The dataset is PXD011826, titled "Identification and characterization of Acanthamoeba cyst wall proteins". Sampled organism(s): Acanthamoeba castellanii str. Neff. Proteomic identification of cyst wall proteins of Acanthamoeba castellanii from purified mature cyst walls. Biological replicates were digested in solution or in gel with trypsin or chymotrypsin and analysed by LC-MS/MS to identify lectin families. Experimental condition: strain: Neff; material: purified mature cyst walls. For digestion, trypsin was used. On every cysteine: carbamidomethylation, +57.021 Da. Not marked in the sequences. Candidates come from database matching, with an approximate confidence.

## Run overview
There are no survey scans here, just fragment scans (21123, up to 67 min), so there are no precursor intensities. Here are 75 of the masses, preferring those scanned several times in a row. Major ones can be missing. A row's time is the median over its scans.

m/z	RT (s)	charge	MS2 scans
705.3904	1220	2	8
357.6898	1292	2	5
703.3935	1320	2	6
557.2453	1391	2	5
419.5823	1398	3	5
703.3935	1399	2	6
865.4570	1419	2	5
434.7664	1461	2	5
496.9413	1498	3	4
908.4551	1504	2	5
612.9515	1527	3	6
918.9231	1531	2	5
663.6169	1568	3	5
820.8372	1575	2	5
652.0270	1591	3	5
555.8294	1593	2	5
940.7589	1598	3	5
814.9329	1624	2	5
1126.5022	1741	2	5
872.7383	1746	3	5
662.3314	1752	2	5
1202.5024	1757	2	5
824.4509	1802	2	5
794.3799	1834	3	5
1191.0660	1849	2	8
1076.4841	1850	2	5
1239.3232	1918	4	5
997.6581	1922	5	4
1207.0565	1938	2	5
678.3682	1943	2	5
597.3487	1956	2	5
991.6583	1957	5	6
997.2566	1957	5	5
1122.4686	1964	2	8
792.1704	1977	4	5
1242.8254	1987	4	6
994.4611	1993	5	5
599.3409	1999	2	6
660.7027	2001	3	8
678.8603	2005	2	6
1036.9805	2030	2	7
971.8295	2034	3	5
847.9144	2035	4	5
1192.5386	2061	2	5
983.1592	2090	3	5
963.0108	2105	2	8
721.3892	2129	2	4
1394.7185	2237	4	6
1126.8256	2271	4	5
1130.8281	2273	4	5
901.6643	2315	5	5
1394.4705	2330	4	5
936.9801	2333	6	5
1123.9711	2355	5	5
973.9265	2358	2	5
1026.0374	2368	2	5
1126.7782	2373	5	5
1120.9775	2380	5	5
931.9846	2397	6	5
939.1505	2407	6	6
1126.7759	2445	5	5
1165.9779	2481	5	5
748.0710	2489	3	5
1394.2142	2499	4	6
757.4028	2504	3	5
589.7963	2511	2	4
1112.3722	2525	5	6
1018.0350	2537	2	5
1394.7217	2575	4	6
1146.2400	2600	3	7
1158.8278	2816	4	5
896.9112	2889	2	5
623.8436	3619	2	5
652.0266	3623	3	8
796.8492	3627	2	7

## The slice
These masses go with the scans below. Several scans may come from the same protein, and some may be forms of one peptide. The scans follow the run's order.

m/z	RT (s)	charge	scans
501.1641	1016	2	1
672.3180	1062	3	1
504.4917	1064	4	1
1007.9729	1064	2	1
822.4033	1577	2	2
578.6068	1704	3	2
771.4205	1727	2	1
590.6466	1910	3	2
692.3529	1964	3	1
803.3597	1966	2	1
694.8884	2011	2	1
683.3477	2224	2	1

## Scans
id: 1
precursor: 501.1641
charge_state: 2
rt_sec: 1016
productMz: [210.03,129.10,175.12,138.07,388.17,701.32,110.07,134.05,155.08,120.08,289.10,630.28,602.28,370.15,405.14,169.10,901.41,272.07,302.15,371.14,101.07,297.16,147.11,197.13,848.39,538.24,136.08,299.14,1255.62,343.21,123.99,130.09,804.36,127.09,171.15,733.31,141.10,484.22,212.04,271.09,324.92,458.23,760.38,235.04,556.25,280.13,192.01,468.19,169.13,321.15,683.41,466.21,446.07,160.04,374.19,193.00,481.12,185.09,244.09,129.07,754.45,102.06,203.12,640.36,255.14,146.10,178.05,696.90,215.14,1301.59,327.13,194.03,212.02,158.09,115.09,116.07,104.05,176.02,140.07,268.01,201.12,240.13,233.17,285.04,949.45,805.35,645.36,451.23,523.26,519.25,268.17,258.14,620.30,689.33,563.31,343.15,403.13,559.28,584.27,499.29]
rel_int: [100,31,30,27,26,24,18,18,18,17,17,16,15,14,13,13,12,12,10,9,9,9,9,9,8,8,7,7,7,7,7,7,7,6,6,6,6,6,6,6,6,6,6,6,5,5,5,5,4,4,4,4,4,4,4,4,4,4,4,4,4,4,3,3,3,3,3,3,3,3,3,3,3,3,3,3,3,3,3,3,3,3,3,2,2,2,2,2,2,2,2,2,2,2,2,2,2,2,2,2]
Ions assigned: no assignments
Interpretation: no confident match

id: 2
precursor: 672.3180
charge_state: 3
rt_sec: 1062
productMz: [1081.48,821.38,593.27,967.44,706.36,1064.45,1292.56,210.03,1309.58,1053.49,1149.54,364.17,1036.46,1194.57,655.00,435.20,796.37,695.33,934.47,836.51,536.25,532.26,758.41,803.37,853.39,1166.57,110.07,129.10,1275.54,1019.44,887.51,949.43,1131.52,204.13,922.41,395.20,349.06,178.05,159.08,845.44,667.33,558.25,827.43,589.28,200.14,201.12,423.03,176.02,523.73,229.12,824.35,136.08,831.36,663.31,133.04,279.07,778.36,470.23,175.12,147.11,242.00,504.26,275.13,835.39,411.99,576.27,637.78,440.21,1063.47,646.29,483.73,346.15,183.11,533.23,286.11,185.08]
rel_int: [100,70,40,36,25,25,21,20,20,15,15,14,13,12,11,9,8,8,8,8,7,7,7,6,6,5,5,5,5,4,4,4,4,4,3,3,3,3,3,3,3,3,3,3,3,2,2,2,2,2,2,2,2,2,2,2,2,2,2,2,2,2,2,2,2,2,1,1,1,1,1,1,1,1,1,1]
Ions assigned:
- 147.11: y1
- 204.13: y2
- 364.17: y3
- 435.20: y4
- 536.25: y5
- 593.27: y6
- 706.36: y7
- 821.38: y8
- 934.47: y9
- 159.08: b2
- 395.20: b4
- 532.26: b5
- 695.33: b6
- 796.37: b7
- 853.39: b8
- 967.44: b9
- 1081.48: b10
- 1194.57: b11
- 129.10: y1-H2O
- 346.15: y3-H2O
- 803.37: y8-H2O
- 778.36: b7-H2O
- 835.39: b8-H2O
- 949.43: b9-H2O
- 1063.47: b10-H2O
- 1064.45: b10-NH3
- 589.28: b11-NH3²⁺
- 1292.56: b12-NH3
- 646.29: b12-H2O²⁺
- 504.26: a5
- 667.33: a6
- 1053.49: a10
- 1166.57: a11
- 201.12: int. ID-CO
- 229.12: int. ID
- 275.13: int. HH
- 286.11: int. GNN
- 110.07: immonium H
- 133.04: immonium C(cam)
- 136.08: immonium Y
Interpretation: TGVHHYTGNNIDLGTACGK, 99%
Protein: 60S ribosomal protein, putative (ACA1_063390, L8GX53)

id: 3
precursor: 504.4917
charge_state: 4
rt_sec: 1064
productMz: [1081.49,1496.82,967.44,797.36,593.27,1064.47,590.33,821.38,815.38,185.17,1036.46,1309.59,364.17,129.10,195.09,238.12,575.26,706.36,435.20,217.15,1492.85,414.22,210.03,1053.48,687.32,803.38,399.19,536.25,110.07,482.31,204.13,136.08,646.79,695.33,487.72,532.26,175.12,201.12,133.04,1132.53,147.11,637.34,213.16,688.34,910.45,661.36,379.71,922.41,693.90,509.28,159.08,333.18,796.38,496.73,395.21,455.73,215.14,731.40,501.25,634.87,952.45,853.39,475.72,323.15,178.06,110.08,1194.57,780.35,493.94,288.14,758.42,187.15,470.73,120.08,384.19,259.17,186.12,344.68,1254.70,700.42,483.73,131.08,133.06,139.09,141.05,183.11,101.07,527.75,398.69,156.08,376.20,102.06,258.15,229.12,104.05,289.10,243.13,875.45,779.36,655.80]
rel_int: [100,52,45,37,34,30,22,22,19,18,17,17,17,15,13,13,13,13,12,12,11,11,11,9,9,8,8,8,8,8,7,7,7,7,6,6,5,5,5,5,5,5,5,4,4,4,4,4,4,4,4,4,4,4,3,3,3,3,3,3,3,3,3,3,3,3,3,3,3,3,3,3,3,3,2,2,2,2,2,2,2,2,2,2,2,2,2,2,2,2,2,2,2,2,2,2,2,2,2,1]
Same neutral mass as scan 2, at another charge and at about the same time. The peaks in common include that scan's y1, y2, y3, y4, y5, y6, y7 and y8.
Ions assigned:
- 147.11: y1
- 204.13: y2
- 364.17: y3
- 435.20: y4
- 536.25: y5
- 593.27: y6
- 706.36: y7
- 821.38: y8
- 159.08: b2
- 258.15: b3
- 395.21: b4
- 532.26: b5
- 695.33: b6
- 796.38: b7
- 398.69: b7²⁺
- 853.39: b8
- 967.44: b9
- 323.15: b9³⁺
- 1081.49: b10
- 1194.57: b11
- 1309.59: b12
- 129.10: y1-H2O
- 186.12: y2-H2O
- 575.26: y6-H2O
- 288.14: y6-H2O²⁺
- 688.34: y7-H2O
- 344.68: y7-H2O²⁺
- 803.38: y8-H2O
- 1064.47: b10-NH3
- 646.79: b12-NH3²⁺
- 131.08: a2
- 1053.48: a10
- 201.12: int. ID-CO
- 229.12: int. ID
- 289.10: int. ACG
- 110.07: immonium H
- 133.04: immonium C(cam)
- 136.08: immonium Y
Interpretation: TGVHHYTGNNIDLGTACGK, 99%
Protein: 60S ribosomal protein, putative (ACA1_063390, L8GX53)

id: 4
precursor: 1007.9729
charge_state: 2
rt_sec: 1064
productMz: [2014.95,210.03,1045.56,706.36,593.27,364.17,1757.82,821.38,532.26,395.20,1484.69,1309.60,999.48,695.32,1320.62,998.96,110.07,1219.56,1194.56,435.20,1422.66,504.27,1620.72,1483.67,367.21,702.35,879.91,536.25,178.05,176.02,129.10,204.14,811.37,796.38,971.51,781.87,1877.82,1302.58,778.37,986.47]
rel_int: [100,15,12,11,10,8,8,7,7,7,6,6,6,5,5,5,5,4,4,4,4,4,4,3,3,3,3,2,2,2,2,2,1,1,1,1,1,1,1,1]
Same neutral mass as scan 2, in a different charge state and at about the same time. The peaks in common include scan 2's b11, y2, y3, y4, y5, y6, y7 and y8.
Ions assigned:
- 204.14: y2
- 364.17: y3
- 435.20: y4
- 536.25: y5
- 593.27: y6
- 706.36: y7
- 821.38: y8
- 1219.56: y12
- 1320.62: y13
- 1483.67: y14
- 1620.72: y15
- 1757.82: y16
- 395.20: b4
- 532.26: b5
- 695.32: b6
- 796.38: b7
- 1194.56: b11
- 1309.60: b12
- 1422.66: b13
- 129.10: y1-H2O
- 778.37: b7-H2O
- 781.87: b15-H2O²⁺
- 367.21: a4
- 504.27: a5
- 998.96: prec-H2O²⁺
- 999.48: prec-NH3²⁺
- 2014.95: prec
- 110.07: immonium H
Interpretation: TGVHHYTGNNIDLGTACGK, 99%
Protein: 60S ribosomal protein, putative (ACA1_063390, L8GX53)

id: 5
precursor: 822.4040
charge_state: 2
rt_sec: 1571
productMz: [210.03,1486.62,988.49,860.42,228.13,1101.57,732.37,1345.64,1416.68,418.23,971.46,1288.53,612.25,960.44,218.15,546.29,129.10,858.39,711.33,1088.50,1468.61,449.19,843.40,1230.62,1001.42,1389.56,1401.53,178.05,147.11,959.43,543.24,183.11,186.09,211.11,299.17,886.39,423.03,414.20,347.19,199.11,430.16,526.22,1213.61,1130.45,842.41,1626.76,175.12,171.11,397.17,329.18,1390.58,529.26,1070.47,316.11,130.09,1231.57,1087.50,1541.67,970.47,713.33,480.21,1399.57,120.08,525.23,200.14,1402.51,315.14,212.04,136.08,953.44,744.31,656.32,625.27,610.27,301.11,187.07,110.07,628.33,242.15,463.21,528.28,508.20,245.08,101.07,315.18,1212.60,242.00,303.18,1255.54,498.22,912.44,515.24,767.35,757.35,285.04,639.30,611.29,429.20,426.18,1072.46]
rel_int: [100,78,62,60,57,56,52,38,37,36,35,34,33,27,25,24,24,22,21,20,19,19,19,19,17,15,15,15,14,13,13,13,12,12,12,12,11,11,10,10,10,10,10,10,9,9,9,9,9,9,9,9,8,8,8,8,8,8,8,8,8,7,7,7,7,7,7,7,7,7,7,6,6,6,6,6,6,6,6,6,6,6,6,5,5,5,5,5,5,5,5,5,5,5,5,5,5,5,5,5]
Ions assigned:
- 147.11: y1
- 218.15: y2
- 347.19: y3
- 418.23: y4
- 546.29: y5
- 732.37: y6
- 860.42: y7
- 988.49: y8
- 1101.57: y9
- 1230.62: y10
- 1345.64: y11
- 1416.68: y12
- 228.13: b2
- 299.17: b3
- 414.20: b4
- 543.24: b5
- 656.32: b6
- 912.44: b8
- 129.10: y1-H2O
- 130.09: y1-NH3
- 329.18: y3-H2O
- 528.28: y5-H2O
- 529.26: y5-NH3
- 842.41: y7-H2O
- 843.40: y7-NH3
- 970.47: y8-H2O
- 971.46: y8-NH3
- 1212.60: y10-H2O
- 757.35: y13-NH3²⁺
- 211.11: b2-NH3
- 397.17: b4-NH3
- 525.23: b5-H2O
- 526.22: b5-NH3
- 639.30: b6-NH3
- 767.35: b7-NH3
- 200.14: a2
- 515.24: a5
- 628.33: a6
- 186.09: int. NA
- 187.07: int. AD
- 242.15: int. LQ
- 245.08: int. DE
- 301.11: int. NAD
- 315.14: int. QW
- 316.11: int. ADE
- 429.20: int. ADEL
- 430.16: int. NADE
- 101.07: immonium Q
Interpretation: LNADELQQWQAEAK, 99%
Protein: Phosphoribosyltransferase domain-containing protein (ACA1_183300, L8HAD1)

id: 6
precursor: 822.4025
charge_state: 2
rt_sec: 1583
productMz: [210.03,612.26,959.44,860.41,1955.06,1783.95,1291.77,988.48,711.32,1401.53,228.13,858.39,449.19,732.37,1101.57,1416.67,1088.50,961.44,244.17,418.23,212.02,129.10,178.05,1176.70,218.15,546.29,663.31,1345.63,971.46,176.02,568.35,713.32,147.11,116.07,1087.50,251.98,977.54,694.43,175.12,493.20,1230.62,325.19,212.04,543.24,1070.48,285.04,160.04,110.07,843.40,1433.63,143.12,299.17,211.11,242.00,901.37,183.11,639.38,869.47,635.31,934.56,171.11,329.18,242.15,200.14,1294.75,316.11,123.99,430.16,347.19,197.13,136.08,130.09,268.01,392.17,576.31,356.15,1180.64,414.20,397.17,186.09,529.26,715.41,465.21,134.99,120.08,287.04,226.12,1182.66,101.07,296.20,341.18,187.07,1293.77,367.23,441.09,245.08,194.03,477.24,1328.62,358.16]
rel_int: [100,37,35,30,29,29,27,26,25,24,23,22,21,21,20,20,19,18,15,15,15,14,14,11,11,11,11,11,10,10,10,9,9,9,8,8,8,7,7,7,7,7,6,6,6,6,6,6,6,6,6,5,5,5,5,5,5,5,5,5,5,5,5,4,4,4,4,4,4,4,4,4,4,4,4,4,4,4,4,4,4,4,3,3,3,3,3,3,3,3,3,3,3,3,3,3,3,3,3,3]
Same precursor as scan 5 and at about the same time. Shared peaks include that scan's y4, y5, y6, y8, y9, y10, y11 and y12.
Ions assigned:
- 147.11: y1
- 218.15: y2
- 347.19: y3
- 418.23: y4
- 546.29: y5
- 732.37: y6
- 988.48: y8
- 1101.57: y9
- 1230.62: y10
- 1345.63: y11
- 1416.67: y12
- 228.13: b2
- 299.17: b3
- 414.20: b4
- 543.24: b5
- 129.10: y1-H2O
- 130.09: y1-NH3
- 329.18: y3-H2O
- 529.26: y5-NH3
- 843.40: y7-NH3
- 971.46: y8-NH3
- 1328.62: y11-NH3
- 211.11: b2-NH3
- 397.17: b4-NH3
- 200.14: a2
- 316.11: int. ADE
- 358.16: int. DEL
- 430.16: int. NADE
- 101.07: immonium Q
Interpretation: LNADELQQWQAEAK, 99%
Protein: Phosphoribosyltransferase domain-containing protein (ACA1_183300, L8HAD1)

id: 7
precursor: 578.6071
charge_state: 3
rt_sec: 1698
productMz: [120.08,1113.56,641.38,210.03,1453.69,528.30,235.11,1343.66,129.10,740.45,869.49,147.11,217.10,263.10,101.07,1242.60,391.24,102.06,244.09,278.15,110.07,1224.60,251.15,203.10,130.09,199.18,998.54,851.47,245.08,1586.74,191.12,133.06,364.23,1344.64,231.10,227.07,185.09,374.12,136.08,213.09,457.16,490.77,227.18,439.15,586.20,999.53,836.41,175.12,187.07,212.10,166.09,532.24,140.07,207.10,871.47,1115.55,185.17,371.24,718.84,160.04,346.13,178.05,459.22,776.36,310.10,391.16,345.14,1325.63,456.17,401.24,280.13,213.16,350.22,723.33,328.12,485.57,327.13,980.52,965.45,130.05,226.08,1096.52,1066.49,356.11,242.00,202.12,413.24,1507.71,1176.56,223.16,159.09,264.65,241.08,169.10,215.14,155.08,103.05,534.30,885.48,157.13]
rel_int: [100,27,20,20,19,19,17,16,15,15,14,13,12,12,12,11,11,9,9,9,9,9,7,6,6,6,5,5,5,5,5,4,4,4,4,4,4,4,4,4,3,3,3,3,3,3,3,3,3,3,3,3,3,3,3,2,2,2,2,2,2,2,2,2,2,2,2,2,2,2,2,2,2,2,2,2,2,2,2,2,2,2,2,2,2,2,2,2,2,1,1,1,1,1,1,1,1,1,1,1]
Ions assigned:
- 147.11: y1
- 278.15: y2
- 391.24: y3
- 528.30: y4
- 264.65: y4²⁺
- 641.38: y5
- 740.45: y6
- 869.49: y7
- 998.54: y8
- 1113.56: y9
- 1242.60: y10
- 1343.66: y11
- 1586.74: y13
- 263.10: b2
- 391.16: b3
- 129.10: y1-H2O
- 130.09: y1-NH3
- 851.47: y7-H2O
- 980.52: y8-H2O
- 490.77: y8-H2O²⁺
- 1224.60: y10-H2O
- 1453.69: y12-H2O
- 235.11: a2
- 185.17: int. VL-CO
- 203.10: int. TE-CO
- 213.09: int. TE-H2O
- 213.16: int. VL
- 223.16: int. LH-CO
- 227.07: int. ED-H2O
- 231.10: int. TE
- 244.09: int. DQ
- 245.08: int. ED
- 251.15: int. LH
- 327.13: int. DQT-H2O
- 328.12: int. TED-H2O
- 345.14: int. DQT
- 346.13: int. TED
- 350.22: int. VLH
- 356.11: int. EDE-H2O
- 364.23: int. LHL
- 374.12: int. EDE
- 101.07: immonium Q
- 102.06: immonium E
- 110.07: immonium H
- 120.08: immonium F
Interpretation: FDQTEDEEVLHLMK, 99%
Protein: Phosphoribosyltransferase domain-containing protein (ACA1_183300, L8HAD1)

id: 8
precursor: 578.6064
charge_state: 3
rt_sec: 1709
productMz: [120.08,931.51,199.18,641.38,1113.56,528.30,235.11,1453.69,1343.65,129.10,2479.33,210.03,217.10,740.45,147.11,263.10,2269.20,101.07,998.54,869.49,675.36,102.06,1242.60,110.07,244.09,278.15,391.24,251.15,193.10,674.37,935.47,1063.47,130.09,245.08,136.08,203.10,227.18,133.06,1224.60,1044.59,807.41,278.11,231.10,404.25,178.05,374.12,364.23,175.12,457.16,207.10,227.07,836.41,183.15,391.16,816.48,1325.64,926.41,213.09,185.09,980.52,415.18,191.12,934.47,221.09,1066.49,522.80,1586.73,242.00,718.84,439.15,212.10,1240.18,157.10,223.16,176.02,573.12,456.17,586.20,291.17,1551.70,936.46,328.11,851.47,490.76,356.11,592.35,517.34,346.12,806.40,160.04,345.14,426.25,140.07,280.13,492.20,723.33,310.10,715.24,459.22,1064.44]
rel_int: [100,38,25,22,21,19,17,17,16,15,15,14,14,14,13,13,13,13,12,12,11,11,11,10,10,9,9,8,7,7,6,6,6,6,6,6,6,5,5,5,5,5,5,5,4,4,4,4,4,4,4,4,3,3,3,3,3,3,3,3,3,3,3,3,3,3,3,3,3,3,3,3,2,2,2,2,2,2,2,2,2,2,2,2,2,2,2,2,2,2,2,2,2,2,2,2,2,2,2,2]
The same precursor as scan 7 and at about the same time. Shared peaks include that scan's y5, y6, y7, y8, y9, y10, y11 and y13.
Ions assigned:
- 147.11: y1
- 278.15: y2
- 391.24: y3
- 528.30: y4
- 641.38: y5
- 740.45: y6
- 869.49: y7
- 998.54: y8
- 1113.56: y9
- 1242.60: y10
- 1343.65: y11
- 1586.73: y13
- 263.10: b2
- 391.16: b3
- 492.20: b4
- 129.10: y1-H2O
- 130.09: y1-NH3
- 851.47: y7-H2O
- 426.25: y7-H2O²⁺
- 980.52: y8-H2O
- 490.76: y8-H2O²⁺
- 1224.60: y10-H2O
- 1325.64: y11-H2O
- 1453.69: y12-H2O
- 235.11: a2
- 203.10: int. TE-CO
- 213.09: int. TE-H2O
- 223.16: int. LH-CO
- 227.07: int. ED-H2O
- 231.10: int. TE
- 244.09: int. DQ
- 245.08: int. ED
- 251.15: int. LH
- 328.11: int. TED-H2O
- 345.14: int. DQT
- 346.12: int. TED
- 356.11: int. EDE-H2O
- 364.23: int. LHL
- 374.12: int. EDE
- 101.07: immonium Q
- 102.06: immonium E
- 110.07: immonium H
- 120.08: immonium F
Interpretation: FDQTEDEEVLHLMK, 99%
Protein: Phosphoribosyltransferase domain-containing protein (ACA1_183300, L8HAD1)

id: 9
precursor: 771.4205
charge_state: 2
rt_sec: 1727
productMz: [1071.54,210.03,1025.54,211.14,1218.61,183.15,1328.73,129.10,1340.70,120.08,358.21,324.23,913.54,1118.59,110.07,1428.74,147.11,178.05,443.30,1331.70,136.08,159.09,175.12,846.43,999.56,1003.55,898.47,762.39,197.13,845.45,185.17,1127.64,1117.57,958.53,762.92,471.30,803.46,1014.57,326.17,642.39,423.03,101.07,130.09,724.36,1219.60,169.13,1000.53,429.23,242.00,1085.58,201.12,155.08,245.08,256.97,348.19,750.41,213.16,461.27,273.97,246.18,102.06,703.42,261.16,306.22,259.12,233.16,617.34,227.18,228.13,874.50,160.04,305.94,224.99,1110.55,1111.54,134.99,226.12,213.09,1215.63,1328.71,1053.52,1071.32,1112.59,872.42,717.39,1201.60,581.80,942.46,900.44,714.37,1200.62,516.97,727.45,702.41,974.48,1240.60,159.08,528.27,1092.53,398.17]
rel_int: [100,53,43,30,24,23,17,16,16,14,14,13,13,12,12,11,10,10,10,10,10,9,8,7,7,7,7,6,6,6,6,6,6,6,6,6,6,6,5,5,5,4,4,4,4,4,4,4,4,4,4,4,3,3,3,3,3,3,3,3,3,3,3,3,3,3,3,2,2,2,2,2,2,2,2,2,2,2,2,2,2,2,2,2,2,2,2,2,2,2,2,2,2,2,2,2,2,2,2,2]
Ions assigned:
- 147.11: y1
- 348.19: y4
- 461.27: y5
- 717.39: y7
- 846.43: y8
- 974.48: y9
- 1071.54: y10
- 1218.61: y11
- 1331.70: y12
- 1428.74: y13
- 211.14: b2
- 324.23: b3
- 471.30: b4
- 129.10: y1-H2O
- 130.09: y1-NH3
- 306.22: b3-H2O
- 183.15: a2
- 443.30: a4
- 358.21: int. PLF
- 724.36: int. PQEQQL
- 101.07: immonium Q
- 102.06: immonium E
- 120.08: immonium F
Interpretation: LPLFPQEQQLGSGK, 99%
Protein: Glycine--tRNA ligase (ACA1_069650, L8HDW2)

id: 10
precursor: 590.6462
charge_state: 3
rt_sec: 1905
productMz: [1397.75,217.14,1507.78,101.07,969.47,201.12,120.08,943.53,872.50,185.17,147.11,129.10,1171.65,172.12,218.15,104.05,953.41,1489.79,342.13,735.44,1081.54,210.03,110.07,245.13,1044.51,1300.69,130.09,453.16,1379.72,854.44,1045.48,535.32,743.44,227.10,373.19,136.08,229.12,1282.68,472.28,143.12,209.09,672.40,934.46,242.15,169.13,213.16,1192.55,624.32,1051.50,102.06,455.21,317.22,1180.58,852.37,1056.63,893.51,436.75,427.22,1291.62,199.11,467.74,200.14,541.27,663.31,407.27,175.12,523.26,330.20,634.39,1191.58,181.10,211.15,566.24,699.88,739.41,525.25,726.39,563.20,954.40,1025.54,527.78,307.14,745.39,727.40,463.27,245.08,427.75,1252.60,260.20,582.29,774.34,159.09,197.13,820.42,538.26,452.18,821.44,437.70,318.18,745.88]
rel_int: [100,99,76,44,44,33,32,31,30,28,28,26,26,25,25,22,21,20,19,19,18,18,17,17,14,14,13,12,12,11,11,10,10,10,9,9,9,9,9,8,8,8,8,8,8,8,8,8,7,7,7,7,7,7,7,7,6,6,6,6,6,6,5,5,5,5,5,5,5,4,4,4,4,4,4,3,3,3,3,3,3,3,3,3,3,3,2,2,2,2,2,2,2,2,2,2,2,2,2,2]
Ions assigned:
- 147.11: y1
- 218.15: y2
- 317.22: y3
- 535.32: y5
- 634.39: y6
- 735.44: y7
- 872.50: y8
- 436.75: y8²⁺
- 943.53: y9
- 1056.63: y10
- 1171.65: y11
- 1300.69: y12
- 1397.75: y13
- 245.13: b2
- 373.19: b3
- 129.10: y1-H2O
- 130.09: y1-NH3
- 200.14: y2-H2O
- 201.12: y2-NH3
- 427.75: y8-H2O²⁺
- 463.27: y9-H2O²⁺
- 1282.68: y12-H2O
- 1379.72: y13-H2O
- 1507.78: y14-H2O
- 217.14: a2
- 199.11: int. PE-CO
- 209.09: int. PE-H2O
- 227.10: int. PE
- 229.12: int. DI
- 242.15: int. IQ
- 245.08: int. ED
- 318.18: int. VAF
- 342.13: int. PED
- 455.21: int. PEDI
- 663.31: int. PEDIAH
- 102.06: immonium E
- 104.05: immonium M
- 110.07: immonium H
- 120.08: immonium F
Interpretation: MIQPEDIAHTVAFVAK, 99%
Protein: 3-oxoacyl-[acyl-carrier-protein] reductase (ACA1_045290, L8H156)

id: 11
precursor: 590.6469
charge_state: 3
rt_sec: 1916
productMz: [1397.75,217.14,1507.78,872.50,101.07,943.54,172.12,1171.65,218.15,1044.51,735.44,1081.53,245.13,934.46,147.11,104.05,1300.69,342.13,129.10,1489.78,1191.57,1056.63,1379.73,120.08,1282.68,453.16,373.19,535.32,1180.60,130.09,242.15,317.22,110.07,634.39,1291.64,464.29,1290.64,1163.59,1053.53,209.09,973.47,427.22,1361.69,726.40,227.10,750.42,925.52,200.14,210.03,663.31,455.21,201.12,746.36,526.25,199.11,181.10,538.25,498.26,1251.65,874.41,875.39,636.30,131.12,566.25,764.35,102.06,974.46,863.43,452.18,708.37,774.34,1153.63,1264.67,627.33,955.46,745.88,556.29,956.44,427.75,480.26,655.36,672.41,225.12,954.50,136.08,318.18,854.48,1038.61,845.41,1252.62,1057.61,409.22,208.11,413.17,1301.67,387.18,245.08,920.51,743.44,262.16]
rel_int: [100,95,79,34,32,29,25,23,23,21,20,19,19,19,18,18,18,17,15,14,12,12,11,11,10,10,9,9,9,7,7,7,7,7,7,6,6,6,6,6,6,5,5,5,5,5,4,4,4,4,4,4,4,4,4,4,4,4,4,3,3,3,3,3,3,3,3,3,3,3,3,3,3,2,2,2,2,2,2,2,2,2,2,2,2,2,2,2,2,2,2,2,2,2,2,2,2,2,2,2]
Same precursor as scan 10 and at about the same time. Shared peaks include scan 10's y6, y7, y8, y9, y10, y11, y12 and y13.
Ions assigned:
- 147.11: y1
- 218.15: y2
- 317.22: y3
- 464.29: y4
- 535.32: y5
- 634.39: y6
- 735.44: y7
- 872.50: y8
- 943.54: y9
- 1056.63: y10
- 1171.65: y11
- 1300.69: y12
- 1397.75: y13
- 245.13: b2
- 373.19: b3
- 129.10: y1-H2O
- 130.09: y1-NH3
- 200.14: y2-H2O
- 201.12: y2-NH3
- 854.48: y8-H2O
- 427.75: y8-H2O²⁺
- 925.52: y9-H2O
- 1038.61: y10-H2O
- 1153.63: y11-H2O
- 1282.68: y12-H2O
- 1379.73: y13-H2O
- 1507.78: y14-H2O
- 217.14: a2
- 199.11: int. PE-CO
- 209.09: int. PE-H2O
- 227.10: int. PE
- 242.15: int. IQ
- 245.08: int. ED
- 318.18: int. VAF
- 342.13: int. PED
- 409.22: int. AHTV
- 455.21: int. PEDI
- 526.25: int. PEDIA
- 663.31: int. PEDIAH
- 101.07: immonium Q
- 102.06: immonium E
- 104.05: immonium M
- 110.07: immonium H
- 120.08: immonium F
Interpretation: MIQPEDIAHTVAFVAK, 99%
Protein: 3-oxoacyl-[acyl-carrier-protein] reductase (ACA1_045290, L8H156)

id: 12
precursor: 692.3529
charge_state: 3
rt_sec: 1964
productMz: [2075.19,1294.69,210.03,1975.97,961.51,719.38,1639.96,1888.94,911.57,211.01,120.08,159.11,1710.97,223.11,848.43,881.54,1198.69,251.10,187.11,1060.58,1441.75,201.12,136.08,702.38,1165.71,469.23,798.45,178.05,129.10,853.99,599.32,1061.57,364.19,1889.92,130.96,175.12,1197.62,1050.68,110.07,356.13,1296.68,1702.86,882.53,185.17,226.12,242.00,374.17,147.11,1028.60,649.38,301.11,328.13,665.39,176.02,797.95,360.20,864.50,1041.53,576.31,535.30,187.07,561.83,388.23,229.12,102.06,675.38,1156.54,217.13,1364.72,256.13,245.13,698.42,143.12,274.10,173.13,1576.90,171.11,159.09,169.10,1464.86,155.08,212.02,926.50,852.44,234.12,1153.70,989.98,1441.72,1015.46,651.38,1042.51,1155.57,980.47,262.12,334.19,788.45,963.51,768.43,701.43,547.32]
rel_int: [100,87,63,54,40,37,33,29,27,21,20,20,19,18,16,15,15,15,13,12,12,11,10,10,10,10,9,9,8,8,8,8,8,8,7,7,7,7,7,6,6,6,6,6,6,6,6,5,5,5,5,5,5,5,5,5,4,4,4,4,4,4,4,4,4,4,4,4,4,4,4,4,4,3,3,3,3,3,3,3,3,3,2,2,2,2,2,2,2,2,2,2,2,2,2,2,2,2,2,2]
Ions assigned:
- 175.12: y1
- 388.23: y4
- 535.30: y5
- 719.38: y7
- 360.20: y7²⁺
- 848.43: y8
- 961.51: y9
- 1060.58: y10
- 599.32: y11²⁺
- 1294.69: y12
- 1441.75: y13
- 1702.86: y15
- 1888.94: y17
- 1975.97: y18
- 187.11: b2
- 1015.46: b9
- 169.10: b2-H2O
- 226.12: b3-H2O
- 159.11: a2
- 274.10: int. SGE
- 301.11: int. GEN
- 334.19: int. PHV
- 576.31: int. PHVIE
- 102.06: immonium E
- 110.07: immonium H
- 120.08: immonium F
Interpretation: VSGENFFPHVIEPSFGVGR, 99%
Protein: Glycine--tRNA ligase (ACA1_069650, L8HDW2)

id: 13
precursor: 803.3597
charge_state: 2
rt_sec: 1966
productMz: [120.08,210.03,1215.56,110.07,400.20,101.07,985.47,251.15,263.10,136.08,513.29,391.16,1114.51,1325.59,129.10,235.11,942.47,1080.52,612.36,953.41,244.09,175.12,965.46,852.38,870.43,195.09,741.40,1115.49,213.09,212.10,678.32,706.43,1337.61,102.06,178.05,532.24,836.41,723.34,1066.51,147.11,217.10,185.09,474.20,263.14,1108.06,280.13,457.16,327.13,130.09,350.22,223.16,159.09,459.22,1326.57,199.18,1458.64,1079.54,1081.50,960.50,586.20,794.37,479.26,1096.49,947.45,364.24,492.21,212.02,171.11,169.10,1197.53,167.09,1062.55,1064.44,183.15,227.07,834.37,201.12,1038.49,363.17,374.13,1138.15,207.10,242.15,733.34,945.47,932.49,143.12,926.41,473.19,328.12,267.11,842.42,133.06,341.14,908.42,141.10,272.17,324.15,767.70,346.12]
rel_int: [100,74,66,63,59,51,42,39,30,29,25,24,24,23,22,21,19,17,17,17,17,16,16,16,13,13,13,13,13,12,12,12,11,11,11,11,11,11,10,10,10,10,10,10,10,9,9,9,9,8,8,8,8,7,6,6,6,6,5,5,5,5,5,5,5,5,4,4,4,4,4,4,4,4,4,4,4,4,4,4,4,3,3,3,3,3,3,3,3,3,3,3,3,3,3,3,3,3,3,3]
Compared with scan 8, the neutral mass is about 128.09 Da lighter. Recurring here: that scan's b2, b3 and b4. Moved by the same mass: scan 8's y3 to 263.14 (y2 here), y4 to 400.20 (y3 here), y5 to 513.29 (y4 here), y6 to 612.36 (y5 here), y7 to 741.40 (y6 here).
Ions assigned:
- 263.14: y2
- 400.20: y3
- 513.29: y4
- 612.36: y5
- 741.40: y6
- 870.43: y7
- 985.47: y8
- 1114.51: y9
- 1215.56: y10
- 1458.64: y12
- 263.10: b2
- 391.16: b3
- 492.21: b4
- 1096.49: y9-H2O
- 1325.59: y11-H2O
- 474.20: b4-H2O
- 235.11: a2
- 363.17: a3
- 223.16: int. LH-CO
- 244.09: int. DQ
- 251.15: int. LH
- 328.12: int. TED-H2O
- 346.12: int. TED
- 350.22: int. VLH
- 364.24: int. LHL
- 473.19: int. DEEV
- 479.26: int. EVLH
- 101.07: immonium Q
- 102.06: immonium E
- 110.07: immonium H
- 120.08: immonium F
Interpretation: FDQTEDEEVLHLM, 99%
Protein: Phosphoribosyltransferase domain-containing protein (ACA1_183300, L8HAD1)

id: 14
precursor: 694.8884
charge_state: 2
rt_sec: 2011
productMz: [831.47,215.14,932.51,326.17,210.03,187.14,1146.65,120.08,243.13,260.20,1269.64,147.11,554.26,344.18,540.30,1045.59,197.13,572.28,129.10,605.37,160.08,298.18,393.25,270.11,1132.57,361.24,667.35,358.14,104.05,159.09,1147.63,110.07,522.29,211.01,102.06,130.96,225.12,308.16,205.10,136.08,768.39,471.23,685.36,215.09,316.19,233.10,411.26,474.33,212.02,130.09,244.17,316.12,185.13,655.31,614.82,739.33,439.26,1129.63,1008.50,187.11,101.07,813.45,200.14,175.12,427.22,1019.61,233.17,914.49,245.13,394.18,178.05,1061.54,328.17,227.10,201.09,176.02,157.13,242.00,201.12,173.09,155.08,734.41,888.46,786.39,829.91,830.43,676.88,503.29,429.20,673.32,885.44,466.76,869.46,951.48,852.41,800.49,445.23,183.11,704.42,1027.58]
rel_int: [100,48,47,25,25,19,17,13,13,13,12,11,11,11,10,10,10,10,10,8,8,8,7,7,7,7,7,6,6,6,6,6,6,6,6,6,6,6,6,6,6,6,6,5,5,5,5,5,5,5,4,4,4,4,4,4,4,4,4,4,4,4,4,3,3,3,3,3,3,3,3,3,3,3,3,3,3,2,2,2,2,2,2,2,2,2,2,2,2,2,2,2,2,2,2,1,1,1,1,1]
Ions assigned:
- 147.11: y1
- 260.20: y2
- 361.24: y3
- 474.33: y4
- 605.37: y5
- 734.41: y6
- 831.47: y7
- 932.51: y8
- 466.76: y8²⁺
- 1045.59: y9
- 1146.65: y10
- 243.13: b2
- 344.18: b3
- 129.10: y1-H2O
- 130.09: y1-NH3
- 813.45: y7-H2O
- 1027.58: y9-H2O
- 225.12: b2-H2O
- 326.17: b3-H2O
- 439.26: b4-H2O
- 540.30: b5-H2O
- 102.06: a1
- 215.14: a2
- 316.19: a3
- 227.10: int. PE
- 358.14: int. PEM
- 471.23: int. PEML
- 572.28: int. PEMLT
- 685.36: int. PEMLTI
- 104.05: immonium M
Interpretation: ELTLTPEMLTIK, 99%
Protein: Glycine--tRNA ligase (ACA1_069650, L8HDW2)

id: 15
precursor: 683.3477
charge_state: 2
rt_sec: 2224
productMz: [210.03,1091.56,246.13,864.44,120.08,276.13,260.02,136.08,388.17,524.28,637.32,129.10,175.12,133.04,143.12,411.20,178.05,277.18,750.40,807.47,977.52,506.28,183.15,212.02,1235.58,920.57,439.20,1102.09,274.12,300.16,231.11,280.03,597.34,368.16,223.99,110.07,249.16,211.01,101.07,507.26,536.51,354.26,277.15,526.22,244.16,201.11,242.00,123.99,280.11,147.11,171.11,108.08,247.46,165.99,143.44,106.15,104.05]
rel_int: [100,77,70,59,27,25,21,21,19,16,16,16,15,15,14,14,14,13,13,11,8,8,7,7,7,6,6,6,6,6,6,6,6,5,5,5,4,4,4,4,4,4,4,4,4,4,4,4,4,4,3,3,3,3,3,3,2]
Ions assigned:
- 175.12: y1
- 506.28: y4
- 637.32: y5
- 750.40: y6
- 864.44: y7
- 977.52: y8
- 1091.56: y9
- 274.12: b2
- 388.17: b3
- 133.04: a1
- 246.13: a2
- 104.05: immonium M
Interpretation: CINLNLMSLMR picked at isotope +1, 99%
Protein: 3-oxoacyl-[acyl-carrier-protein] reductase (ACA1_045290, L8H156)

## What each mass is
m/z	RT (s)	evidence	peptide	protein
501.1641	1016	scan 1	unknown	-
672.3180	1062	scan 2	TGVHHYTGNNIDLGTACGK	60S ribosomal protein, putative (L8GX53)
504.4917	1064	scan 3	TGVHHYTGNNIDLGTACGK	60S ribosomal protein, putative (L8GX53)
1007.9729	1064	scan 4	TGVHHYTGNNIDLGTACGK	60S ribosomal protein, putative (L8GX53)
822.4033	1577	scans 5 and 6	LNADELQQWQAEAK	Phosphoribosyltransferase domain-containing protein (L8HAD1)
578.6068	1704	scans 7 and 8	FDQTEDEEVLHLMK	Phosphoribosyltransferase domain-containing protein (L8HAD1)
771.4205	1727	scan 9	LPLFPQEQQLGSGK	Glycine--tRNA ligase (L8HDW2)
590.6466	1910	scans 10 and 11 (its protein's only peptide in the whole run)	MIQPEDIAHTVAFVAK	3-oxoacyl-[acyl-carrier-protein] reductase (L8H156) (rests on one peptide)
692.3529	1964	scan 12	VSGENFFPHVIEPSFGVGR	Glycine--tRNA ligase (L8HDW2)
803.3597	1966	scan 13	FDQTEDEEVLHLM	Phosphoribosyltransferase domain-containing protein (L8HAD1)
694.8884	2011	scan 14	ELTLTPEMLTIK	Glycine--tRNA ligase (L8HDW2)
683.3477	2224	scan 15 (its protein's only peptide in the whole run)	CINLNLMSLMR picked at isotope +1	3-oxoacyl-[acyl-carrier-protein] reductase (L8H156) (rests on one peptide)

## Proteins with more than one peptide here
- Scans 5, 6, 7, 8 and 13: 3 peptides of Phosphoribosyltransferase domain-containing protein (ACA1_183300, L8HAD1). These scans cover residues 202-229 of its 246 residues.
- Scans 9, 12 and 14: 3 peptides of Glycine--tRNA ligase (ACA1_069650, L8HDW2). These scans cover residues 271-284, 446-457 and 463-481 of its 640 residues.
- Scans 10, 11 and 15: 2 peptides of 3-oxoacyl-[acyl-carrier-protein] reductase (ACA1_045290, L8H156). These scans cover residues 110-120 and 203-218 of its 238 residues.